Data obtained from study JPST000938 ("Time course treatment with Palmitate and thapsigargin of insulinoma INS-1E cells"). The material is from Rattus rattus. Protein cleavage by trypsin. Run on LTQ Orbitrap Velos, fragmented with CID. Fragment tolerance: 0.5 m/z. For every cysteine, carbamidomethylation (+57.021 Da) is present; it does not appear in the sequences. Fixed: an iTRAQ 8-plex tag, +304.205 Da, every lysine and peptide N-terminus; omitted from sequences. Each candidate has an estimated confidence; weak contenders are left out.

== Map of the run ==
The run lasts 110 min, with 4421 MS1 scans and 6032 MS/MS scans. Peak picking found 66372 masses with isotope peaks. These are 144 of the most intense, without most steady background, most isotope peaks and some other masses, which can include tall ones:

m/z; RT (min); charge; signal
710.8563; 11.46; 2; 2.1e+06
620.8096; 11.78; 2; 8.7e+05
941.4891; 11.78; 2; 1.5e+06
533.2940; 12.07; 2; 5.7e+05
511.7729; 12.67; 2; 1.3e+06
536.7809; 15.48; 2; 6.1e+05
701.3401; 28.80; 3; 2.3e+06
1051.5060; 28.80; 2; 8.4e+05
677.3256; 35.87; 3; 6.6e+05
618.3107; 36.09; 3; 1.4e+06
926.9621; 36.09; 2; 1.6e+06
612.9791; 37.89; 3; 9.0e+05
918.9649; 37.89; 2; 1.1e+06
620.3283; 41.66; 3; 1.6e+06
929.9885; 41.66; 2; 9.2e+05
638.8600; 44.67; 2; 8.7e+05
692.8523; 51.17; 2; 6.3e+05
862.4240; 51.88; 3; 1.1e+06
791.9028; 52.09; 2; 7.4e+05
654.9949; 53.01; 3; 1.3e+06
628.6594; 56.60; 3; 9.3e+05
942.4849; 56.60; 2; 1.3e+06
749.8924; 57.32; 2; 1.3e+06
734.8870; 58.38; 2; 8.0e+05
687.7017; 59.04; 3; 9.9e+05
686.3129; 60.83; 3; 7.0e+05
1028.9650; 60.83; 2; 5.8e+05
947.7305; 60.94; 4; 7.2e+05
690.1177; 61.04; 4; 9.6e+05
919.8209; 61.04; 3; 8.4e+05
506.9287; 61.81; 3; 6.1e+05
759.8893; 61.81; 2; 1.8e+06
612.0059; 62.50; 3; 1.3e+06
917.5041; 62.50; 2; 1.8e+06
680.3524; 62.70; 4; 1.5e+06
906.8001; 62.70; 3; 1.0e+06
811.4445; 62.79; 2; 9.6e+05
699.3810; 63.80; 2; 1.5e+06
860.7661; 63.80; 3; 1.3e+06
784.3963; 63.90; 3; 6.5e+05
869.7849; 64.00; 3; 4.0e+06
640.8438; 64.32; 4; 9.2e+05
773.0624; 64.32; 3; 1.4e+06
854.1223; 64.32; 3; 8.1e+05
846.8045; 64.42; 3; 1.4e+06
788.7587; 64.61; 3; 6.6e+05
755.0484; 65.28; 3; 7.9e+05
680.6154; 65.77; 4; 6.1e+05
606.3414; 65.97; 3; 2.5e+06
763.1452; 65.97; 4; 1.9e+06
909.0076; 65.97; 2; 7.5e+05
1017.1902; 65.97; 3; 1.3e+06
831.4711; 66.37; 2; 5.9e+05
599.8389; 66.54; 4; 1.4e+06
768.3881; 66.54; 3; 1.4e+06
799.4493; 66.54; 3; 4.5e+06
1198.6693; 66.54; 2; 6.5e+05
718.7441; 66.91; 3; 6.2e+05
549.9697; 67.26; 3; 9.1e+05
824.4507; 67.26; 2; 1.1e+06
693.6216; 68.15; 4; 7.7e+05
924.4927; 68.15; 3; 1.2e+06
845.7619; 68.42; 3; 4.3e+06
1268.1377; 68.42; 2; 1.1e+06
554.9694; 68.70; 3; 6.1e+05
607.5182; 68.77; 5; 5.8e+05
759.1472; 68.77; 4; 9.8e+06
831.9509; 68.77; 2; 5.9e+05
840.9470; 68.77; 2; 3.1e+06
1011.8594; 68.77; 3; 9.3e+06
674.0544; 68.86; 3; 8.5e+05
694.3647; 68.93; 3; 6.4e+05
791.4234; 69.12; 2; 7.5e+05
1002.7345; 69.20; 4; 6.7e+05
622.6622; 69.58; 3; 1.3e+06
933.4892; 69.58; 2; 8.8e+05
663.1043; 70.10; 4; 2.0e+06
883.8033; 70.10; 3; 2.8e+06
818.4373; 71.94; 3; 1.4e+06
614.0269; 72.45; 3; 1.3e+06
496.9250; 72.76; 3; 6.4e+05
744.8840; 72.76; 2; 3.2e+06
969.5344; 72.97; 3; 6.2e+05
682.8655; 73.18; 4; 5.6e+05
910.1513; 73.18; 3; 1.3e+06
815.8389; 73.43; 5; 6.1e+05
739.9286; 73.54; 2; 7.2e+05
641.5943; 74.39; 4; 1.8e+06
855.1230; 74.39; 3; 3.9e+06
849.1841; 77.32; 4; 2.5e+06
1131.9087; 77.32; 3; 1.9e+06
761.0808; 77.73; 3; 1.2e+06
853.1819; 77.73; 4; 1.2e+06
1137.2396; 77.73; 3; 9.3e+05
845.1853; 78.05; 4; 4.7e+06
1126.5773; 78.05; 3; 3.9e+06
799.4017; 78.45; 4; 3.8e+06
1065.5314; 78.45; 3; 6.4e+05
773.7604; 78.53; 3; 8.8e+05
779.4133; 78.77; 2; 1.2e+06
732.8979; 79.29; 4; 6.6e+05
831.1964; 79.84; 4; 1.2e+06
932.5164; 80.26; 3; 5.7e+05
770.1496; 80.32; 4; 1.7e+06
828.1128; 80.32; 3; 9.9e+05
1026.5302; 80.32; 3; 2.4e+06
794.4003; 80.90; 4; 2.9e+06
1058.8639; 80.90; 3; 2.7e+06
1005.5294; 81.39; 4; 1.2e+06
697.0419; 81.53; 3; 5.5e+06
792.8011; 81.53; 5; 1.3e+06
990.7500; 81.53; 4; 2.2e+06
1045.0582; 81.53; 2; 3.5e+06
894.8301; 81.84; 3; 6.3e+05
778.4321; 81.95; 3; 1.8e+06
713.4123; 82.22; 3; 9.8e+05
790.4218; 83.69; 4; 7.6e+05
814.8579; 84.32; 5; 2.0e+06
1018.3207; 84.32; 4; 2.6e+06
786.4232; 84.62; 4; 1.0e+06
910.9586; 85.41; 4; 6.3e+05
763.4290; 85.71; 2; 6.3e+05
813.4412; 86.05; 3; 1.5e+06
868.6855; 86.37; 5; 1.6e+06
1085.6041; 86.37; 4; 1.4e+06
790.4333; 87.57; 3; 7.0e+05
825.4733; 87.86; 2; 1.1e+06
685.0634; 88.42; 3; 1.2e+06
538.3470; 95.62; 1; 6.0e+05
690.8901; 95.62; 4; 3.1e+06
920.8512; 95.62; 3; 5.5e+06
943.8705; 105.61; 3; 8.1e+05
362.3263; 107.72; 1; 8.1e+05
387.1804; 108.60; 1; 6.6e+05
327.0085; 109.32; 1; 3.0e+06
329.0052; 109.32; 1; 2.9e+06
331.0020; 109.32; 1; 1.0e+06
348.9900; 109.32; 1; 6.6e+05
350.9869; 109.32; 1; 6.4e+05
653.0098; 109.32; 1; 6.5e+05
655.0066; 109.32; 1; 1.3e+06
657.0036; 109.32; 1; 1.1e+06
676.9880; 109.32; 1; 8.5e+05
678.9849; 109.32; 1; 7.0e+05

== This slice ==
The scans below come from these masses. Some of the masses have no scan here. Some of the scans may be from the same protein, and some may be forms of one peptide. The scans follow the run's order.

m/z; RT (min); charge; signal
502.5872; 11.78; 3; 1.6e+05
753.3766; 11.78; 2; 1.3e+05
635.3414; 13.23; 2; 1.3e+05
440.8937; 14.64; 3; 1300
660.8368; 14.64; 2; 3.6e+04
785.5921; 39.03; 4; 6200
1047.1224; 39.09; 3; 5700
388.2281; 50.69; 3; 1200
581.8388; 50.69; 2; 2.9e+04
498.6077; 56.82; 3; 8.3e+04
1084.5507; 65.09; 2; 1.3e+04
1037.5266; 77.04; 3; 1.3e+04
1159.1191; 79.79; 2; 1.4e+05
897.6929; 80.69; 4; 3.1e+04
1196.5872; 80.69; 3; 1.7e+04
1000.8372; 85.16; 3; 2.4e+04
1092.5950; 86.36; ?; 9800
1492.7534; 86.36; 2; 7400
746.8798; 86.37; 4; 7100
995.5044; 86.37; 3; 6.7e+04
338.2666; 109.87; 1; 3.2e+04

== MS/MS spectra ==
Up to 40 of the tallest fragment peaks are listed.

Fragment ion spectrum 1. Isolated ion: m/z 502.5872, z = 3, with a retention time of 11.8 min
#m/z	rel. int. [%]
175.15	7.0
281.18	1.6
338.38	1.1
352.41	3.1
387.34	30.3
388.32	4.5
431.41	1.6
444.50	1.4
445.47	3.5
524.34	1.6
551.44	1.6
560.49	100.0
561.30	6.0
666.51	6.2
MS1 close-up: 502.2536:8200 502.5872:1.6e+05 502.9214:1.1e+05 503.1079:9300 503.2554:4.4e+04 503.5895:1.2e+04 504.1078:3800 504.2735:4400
Fragment annotation:
175.15  y1+
387.34  y3+
352.41  b3++
445.47  b5++
560.49  b7++
666.51  b9++
388.32  y3+ 13C
Peptide call: RLEGEDDPDR
Est. probability: 90%
Source protein: Chromogranin-A (Chga, P10354, Rattus norvegicus)

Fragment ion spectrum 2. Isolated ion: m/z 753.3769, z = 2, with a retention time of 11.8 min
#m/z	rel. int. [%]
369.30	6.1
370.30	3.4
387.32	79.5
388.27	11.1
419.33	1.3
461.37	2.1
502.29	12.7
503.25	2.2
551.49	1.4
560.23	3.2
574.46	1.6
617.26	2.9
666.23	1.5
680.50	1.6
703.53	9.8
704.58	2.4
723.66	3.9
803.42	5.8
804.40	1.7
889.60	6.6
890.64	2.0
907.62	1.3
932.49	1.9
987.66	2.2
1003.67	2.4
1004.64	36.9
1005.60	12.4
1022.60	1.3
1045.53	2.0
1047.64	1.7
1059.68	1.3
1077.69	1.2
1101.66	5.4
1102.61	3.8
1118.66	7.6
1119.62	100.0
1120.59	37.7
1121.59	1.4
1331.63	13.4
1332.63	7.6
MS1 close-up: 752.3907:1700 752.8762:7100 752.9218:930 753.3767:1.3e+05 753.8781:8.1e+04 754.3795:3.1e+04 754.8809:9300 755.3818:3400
Fragment annotation:
387.32  y3+
502.29  y4+
617.26  y5+
803.42  y7+
1045.53  y9+
461.37  b1+
574.46  b2+
703.53  b3+
889.60  b5+
1004.64  b6+
1119.62  b7+
1331.63  b9+
369.30  y3-H2O+
987.66  b6-NH3+
1101.66  b7-H2O+
388.27  y3+ 13C
503.25  y4+ 13C
704.58  b3+ 13C
804.40  y7+ 13C
890.64  b5+ 13C
1005.60  b6+ 13C
1120.59  b7+ 13C
1332.63  b9+ 13C
Peptide call: RLEGEDDPDR
Est. probability: 99%
Source protein: Chromogranin-A (Chga, P10354, Rattus norvegicus)

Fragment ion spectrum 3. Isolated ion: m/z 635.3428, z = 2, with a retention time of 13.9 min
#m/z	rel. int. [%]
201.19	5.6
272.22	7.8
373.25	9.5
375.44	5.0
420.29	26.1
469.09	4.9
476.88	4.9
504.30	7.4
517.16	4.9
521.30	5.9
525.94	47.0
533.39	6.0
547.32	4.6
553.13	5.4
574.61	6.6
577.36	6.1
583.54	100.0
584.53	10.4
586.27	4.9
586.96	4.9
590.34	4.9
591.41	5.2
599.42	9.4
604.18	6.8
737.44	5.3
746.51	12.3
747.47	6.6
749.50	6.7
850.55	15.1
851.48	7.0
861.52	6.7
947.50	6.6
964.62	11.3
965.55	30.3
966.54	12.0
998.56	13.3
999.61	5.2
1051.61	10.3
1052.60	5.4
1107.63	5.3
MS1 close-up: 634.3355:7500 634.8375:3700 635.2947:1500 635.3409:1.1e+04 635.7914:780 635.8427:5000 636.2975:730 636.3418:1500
Fragment annotation: -
Peptide call: unknown

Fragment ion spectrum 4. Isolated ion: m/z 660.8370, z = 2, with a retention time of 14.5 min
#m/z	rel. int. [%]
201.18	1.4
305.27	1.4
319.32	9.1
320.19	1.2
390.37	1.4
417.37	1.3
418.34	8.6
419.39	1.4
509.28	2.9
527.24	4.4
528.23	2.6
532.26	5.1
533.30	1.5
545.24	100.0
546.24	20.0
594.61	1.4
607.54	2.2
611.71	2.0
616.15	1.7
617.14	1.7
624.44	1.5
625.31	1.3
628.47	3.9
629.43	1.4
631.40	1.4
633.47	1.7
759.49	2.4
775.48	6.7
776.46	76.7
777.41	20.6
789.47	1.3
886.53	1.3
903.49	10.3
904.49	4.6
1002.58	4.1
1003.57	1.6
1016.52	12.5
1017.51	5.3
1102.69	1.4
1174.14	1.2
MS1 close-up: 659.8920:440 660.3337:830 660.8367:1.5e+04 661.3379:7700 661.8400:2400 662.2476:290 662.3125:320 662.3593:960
Fragment annotation:
319.32  y3+
545.24  y5+
903.49  y8+
418.34  b1+
532.26  b2+
776.46  b4+
1002.58  b6+
527.24  y5-H2O+
759.49  b4-NH3+
419.39  b1+ 13C
533.30  b2+ 13C
546.24  y5+ 13C
777.41  b4+ 13C
904.49  y8+ 13C
1003.57  b6+ 13C
Peptide call: INEDPEGSR
Est. probability: 95%
Source protein: Similar to chromosome 6 open reading frame 130; hypothetical 9.7 kDa protein dJ34B21.3 (Predicted), isoform CRA_b (RGD1308299_predicted, A6JIE6, Rattus norvegicus)

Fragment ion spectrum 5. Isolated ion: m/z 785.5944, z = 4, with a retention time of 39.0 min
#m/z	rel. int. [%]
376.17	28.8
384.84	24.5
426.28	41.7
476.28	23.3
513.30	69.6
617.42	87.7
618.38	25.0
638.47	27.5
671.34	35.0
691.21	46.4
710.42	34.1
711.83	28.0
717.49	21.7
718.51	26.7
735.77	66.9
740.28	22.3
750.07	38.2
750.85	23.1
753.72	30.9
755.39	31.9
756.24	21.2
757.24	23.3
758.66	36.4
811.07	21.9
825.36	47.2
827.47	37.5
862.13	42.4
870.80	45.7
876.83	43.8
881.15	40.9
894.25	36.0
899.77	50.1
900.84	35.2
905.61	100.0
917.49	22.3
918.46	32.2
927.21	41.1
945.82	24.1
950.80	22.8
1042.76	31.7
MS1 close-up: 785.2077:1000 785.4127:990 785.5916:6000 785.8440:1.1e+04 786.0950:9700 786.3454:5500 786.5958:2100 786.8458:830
Fragment annotation:
426.28  y4+
513.30  y5+
671.34  y7+
384.84  y8++
825.36  y9+
717.49  b3+
917.49  b5+
617.42  b8++
827.47  b12++
870.80  b13++
1042.76  b18++
Peptide call: HCDSINSDFGSESGGGGDSGSGPSASPGPR
Est. probability: 90%
Source protein: Serine/threonine-protein kinase Nek9 (Nek9, A0A8I6AQL7, Rattus norvegicus)

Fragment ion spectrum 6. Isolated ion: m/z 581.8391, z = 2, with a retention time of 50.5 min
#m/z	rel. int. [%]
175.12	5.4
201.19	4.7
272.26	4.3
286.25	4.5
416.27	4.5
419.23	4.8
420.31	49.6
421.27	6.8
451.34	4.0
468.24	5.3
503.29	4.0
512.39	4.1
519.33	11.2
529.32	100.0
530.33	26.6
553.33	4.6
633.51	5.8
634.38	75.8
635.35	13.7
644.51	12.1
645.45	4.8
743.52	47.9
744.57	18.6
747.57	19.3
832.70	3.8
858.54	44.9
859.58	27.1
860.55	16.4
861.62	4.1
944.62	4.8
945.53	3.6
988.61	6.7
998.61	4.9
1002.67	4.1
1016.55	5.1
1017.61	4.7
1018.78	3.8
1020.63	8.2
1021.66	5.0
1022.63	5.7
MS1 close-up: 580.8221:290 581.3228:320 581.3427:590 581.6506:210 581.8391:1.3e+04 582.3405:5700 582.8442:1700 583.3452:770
Fragment annotation:
175.12  y1+
416.27  y3+
529.32  y4+
644.51  y5+
743.52  y6+
420.31  b1+
519.33  b2+
634.38  b3+
747.57  b4+
860.55  b5+
988.61  b6+
286.25  y2-NH3+
512.39  y4-NH3+
421.27  b1+ 13C
530.33  y4+ 13C
635.35  b3+ 13C
645.45  y5+ 13C
744.57  y6+ 13C
861.62  b5+ 13C
Peptide call: DVDLLQR
Est. probability: 99%
Source protein: Son of sevenless homolog 1 (Drosophila) (Sos1, A6H9Q3, Rattus norvegicus)

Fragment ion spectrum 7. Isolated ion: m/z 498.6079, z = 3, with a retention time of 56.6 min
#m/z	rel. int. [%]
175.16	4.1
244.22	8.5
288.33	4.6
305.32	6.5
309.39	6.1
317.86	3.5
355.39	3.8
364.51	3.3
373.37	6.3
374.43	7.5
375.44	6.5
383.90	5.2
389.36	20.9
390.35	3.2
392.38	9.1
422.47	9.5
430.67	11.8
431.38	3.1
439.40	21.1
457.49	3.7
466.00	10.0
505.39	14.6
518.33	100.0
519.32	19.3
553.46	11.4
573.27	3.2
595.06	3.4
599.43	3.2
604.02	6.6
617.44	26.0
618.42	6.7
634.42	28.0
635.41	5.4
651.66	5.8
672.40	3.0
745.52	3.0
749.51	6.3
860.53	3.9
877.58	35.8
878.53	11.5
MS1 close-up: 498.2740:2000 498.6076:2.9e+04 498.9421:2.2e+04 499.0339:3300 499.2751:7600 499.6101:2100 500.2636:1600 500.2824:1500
Fragment annotation:
175.16  y1+
288.33  y2+
389.36  y3+
518.33  y4+
617.44  y5+
309.39  y5++
745.52  y6+
373.37  y6++
860.53  y7+
392.38  b1+
505.39  b2+
634.42  b3+
749.51  b4+
877.58  b5+
439.40  b5++
553.46  b7++
604.02  b8++
599.43  y5-H2O+
595.06  b8-H2O++
430.67  y7++ or b5-H2O++
390.35  y3+ 13C
519.32  y4+ 13C
618.42  y5+ 13C
635.41  b3+ 13C
878.53  b5+ 13C
Peptide call: SLEDQVETLR
Est. probability: 99%
Source protein: Glucosidase 2 subunit beta (Prkcsh, F7EM53, Rattus norvegicus)

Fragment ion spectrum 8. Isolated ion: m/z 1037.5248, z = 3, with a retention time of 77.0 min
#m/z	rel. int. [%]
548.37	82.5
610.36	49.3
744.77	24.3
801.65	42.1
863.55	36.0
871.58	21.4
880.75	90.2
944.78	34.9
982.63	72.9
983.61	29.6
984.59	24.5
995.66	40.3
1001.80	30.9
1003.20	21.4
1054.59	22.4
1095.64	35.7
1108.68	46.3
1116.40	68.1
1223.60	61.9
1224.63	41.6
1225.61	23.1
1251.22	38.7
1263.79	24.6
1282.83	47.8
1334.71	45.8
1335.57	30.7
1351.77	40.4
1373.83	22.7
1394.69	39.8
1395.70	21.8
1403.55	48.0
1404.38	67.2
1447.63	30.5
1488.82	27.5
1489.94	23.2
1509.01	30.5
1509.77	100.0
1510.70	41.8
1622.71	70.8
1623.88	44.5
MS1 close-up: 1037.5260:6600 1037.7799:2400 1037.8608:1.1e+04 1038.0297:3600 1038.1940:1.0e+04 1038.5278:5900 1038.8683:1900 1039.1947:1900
Fragment annotation:
1263.79  y12+
1334.71  y13+
1447.63  y14+
982.63  b4+
983.61  b4+ 13C
1335.57  y13+ 13C
Peptide call: TGKSYLMNCLAGQNNGFPLGCTV
Est. probability: 60%
Other possibilities: MRDDGTSPVLAPEGHCPQAARGTGLGR 10%
Source protein: Guanylate binding protein 3 (Gbp3, D3ZJ56, Rattus norvegicus), if the peptide is right

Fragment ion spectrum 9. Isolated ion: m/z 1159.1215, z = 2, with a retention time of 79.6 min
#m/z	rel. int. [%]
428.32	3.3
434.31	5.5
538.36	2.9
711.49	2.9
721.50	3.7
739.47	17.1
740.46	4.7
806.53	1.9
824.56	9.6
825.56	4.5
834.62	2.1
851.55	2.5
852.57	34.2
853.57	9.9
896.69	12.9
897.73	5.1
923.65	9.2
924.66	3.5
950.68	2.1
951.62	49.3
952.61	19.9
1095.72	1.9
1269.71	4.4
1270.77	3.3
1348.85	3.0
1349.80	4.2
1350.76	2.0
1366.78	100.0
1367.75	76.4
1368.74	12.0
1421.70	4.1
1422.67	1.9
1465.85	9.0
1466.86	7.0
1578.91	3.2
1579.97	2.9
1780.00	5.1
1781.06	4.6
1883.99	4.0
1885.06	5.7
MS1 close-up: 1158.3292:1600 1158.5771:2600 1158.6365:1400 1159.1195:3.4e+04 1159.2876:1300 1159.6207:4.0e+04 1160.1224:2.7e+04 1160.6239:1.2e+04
Fragment annotation:
428.32  y4+
896.69  y8+
1269.71  y12+
1366.78  y13+
1465.85  y14+
1578.91  y15+
1883.99  y17+
434.31  b1+
739.47  b3+
852.57  b4+
951.62  b5+
1421.70  b10+
1348.85  y13-H2O+
1349.80  y13-NH3+
1780.00  y16-NH3+
721.50  b3-H2O+
834.62  b4-H2O+
711.49  a3+
824.56  a4+
923.65  a5+
740.46  b3+ 13C
853.57  b4+ 13C
897.73  y8+ 13C
952.61  b5+ 13C
1270.77  y12+ 13C
1350.76  y13-NH3+ 13C
1367.75  y13+ 13C
1422.67  b10+ 13C
1466.86  y14+ 13C
1579.97  y15+ 13C
1781.06  y16-NH3+ 13C
1885.06  y17+ 13C
Peptide call: ESW(diox)LVPGSNDLLLEVGPR
Est. probability: 40%
Source protein: Phosphoribosylformylglycinamidine synthase (Pfas, D4AB17, Rattus norvegicus), if the peptide is right

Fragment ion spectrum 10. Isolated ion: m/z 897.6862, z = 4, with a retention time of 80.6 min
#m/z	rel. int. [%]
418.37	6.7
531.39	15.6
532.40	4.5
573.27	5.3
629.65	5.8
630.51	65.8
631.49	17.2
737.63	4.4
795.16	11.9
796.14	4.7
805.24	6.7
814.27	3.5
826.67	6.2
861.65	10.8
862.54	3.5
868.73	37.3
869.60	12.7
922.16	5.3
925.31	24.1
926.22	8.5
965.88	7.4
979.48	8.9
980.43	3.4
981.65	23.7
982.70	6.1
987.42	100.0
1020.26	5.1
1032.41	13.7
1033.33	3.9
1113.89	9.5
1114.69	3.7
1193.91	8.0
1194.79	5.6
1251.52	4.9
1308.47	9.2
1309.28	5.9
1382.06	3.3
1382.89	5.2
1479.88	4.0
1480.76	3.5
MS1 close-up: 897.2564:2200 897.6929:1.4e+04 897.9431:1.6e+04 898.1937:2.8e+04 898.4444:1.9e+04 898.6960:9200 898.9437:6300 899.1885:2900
Fragment annotation:
531.39  y4+
795.16  y13++
868.73  y14++
925.31  y15++
981.65  y16++
1032.41  y17++
1113.89  y18++
1193.91  y19++
1308.47  y21++
1479.88  y24++
630.51  b3+
826.67  b5+
532.40  y4+ 13C
631.49  b3+ 13C
Peptide call: LLVPVM(ox)NDCYTLLFDQDTNM(ox)LHSIQDR
Est. probability: 90%
Source protein: Ab2-450 (Man2b2, Q7TP34, Rattus norvegicus)

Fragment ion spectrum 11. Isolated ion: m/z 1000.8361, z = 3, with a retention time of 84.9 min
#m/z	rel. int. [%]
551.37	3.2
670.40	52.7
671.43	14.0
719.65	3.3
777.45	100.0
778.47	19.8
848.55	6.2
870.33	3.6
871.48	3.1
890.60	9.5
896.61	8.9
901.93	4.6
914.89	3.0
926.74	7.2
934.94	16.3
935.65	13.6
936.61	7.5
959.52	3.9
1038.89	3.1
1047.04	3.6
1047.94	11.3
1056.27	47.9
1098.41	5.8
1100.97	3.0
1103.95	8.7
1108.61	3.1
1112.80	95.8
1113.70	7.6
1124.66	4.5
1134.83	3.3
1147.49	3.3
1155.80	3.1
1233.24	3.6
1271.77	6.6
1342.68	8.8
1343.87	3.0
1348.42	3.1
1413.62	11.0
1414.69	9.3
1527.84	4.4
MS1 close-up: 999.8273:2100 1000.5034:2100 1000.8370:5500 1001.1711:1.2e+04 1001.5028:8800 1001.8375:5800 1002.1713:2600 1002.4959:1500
Fragment annotation:
777.45  y6+
890.60  y7+
719.65  b4+
848.55  b5+
1124.66  b7+
1271.77  b8+
1527.84  b11+
934.94  b14++
1056.27  b16++
1112.80  b17++
959.52  b6-H2O+
1047.04  b16-H2O++
1103.95  b17-H2O++
1342.68  b9+ or y11-NH3+
1413.62  b22++ or b10+
778.47  y6+ 13C
Peptide call: LTSLEEFM(ox)AANNNLELIP(ox)ESLCR
Est. probability: 35%
Source protein: Protein flightless-1 homolog (Flii, Q5RKI5, Rattus norvegicus), if the peptide is right

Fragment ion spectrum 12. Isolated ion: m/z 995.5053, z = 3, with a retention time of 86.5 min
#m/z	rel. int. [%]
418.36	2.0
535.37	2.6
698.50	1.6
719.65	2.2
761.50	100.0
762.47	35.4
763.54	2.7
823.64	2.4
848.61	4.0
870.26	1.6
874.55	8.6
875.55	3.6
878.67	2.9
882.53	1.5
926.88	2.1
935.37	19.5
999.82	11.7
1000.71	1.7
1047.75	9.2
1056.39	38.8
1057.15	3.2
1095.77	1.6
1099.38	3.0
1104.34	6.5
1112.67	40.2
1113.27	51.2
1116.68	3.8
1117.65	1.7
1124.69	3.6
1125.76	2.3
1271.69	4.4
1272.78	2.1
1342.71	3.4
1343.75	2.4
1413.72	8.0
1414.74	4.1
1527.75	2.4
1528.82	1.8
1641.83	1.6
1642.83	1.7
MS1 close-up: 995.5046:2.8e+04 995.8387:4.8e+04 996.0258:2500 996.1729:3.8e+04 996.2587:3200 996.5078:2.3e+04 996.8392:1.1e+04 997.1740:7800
Fragment annotation:
535.37  y4+
761.50  y6+
874.55  y7+
1116.68  y9+
418.36  b1+
719.65  b4+
848.61  b5+
1124.69  b7+
1271.69  b8+
1342.71  b9+
1413.72  b10+
1527.75  b11+
1641.83  b12+
878.67  b13++
935.37  b14++
999.82  b15++
1056.39  b16++
1112.67  b17++
762.47  y6+ 13C
875.55  y7+ 13C
1117.65  y9+ 13C
1125.76  b7+ 13C
1272.78  b8+ 13C
1414.74  b10+ 13C
1528.82  b11+ 13C
Peptide call: LTSLEEFM(ox)AANNNLELIPESLCR
Est. probability: 99%
Source protein: Protein flightless-1 homolog (Flii, Q5RKI5, Rattus norvegicus)

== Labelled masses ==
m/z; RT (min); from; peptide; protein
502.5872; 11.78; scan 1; RLEGEDDPDR; Chga
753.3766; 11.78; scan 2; RLEGEDDPDR; Chga
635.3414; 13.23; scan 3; unlabelled; -
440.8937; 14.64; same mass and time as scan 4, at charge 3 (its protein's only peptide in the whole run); INEDPEGSR; Similar to chromosome 6 open reading frame 130; hypothetical 9.7 kDa protein dJ34B21.3 (Predicted), isoform CRA_b (A6JIE6) (rests on one peptide)
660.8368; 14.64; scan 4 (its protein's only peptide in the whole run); INEDPEGSR; Similar to chromosome 6 open reading frame 130; hypothetical 9.7 kDa protein dJ34B21.3 (Predicted), isoform CRA_b (A6JIE6) (rests on one peptide)
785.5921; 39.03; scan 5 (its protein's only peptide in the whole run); HCDSINSDFGSESGGGGDSGSGPSASPGPR; Nek9 (rests on one peptide)
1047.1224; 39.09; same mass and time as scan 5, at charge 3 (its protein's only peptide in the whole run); HCDSINSDFGSESGGGGDSGSGPSASPGPR; Nek9 (rests on one peptide)
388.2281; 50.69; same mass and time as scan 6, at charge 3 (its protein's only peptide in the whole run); DVDLLQR; Sos1 (rests on one peptide)
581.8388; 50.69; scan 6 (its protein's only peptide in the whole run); DVDLLQR; Sos1 (rests on one peptide)
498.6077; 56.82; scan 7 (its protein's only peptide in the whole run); SLEDQVETLR; Prkcsh (rests on one peptide)
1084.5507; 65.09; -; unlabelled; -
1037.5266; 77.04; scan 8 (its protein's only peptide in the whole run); TGKSYLMNCLAGQNNGFPLGCTV (uncertain); Gbp3, if the peptide is right (rests on one peptide)
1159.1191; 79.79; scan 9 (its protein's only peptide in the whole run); ESW(diox)LVPGSNDLLLEVGPR (only a guess); Pfas, if the peptide is right (rests on one peptide)
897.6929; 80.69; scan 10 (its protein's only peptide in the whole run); LLVPVM(ox)NDCYTLLFDQDTNM(ox)LHSIQDR; Man2b2 (rests on one peptide)
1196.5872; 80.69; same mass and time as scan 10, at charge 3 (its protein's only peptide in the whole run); LLVPVM(ox)NDCYTLLFDQDTNM(ox)LHSIQDR; Man2b2 (rests on one peptide)
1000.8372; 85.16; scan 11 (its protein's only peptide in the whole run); LTSLEEFM(ox)AANNNLELIP(ox)ESLCR (only a guess); Flii, if the peptide is right (rests on one peptide)
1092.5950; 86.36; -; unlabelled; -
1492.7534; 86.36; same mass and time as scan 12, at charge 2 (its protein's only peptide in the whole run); LTSLEEFM(ox)AANNNLELIPESLCR; Flii (rests on one peptide)
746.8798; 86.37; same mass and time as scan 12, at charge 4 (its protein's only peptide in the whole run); LTSLEEFM(ox)AANNNLELIPESLCR; Flii (rests on one peptide)
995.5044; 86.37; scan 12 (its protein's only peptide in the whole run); LTSLEEFM(ox)AANNNLELIPESLCR; Flii (rests on one peptide)
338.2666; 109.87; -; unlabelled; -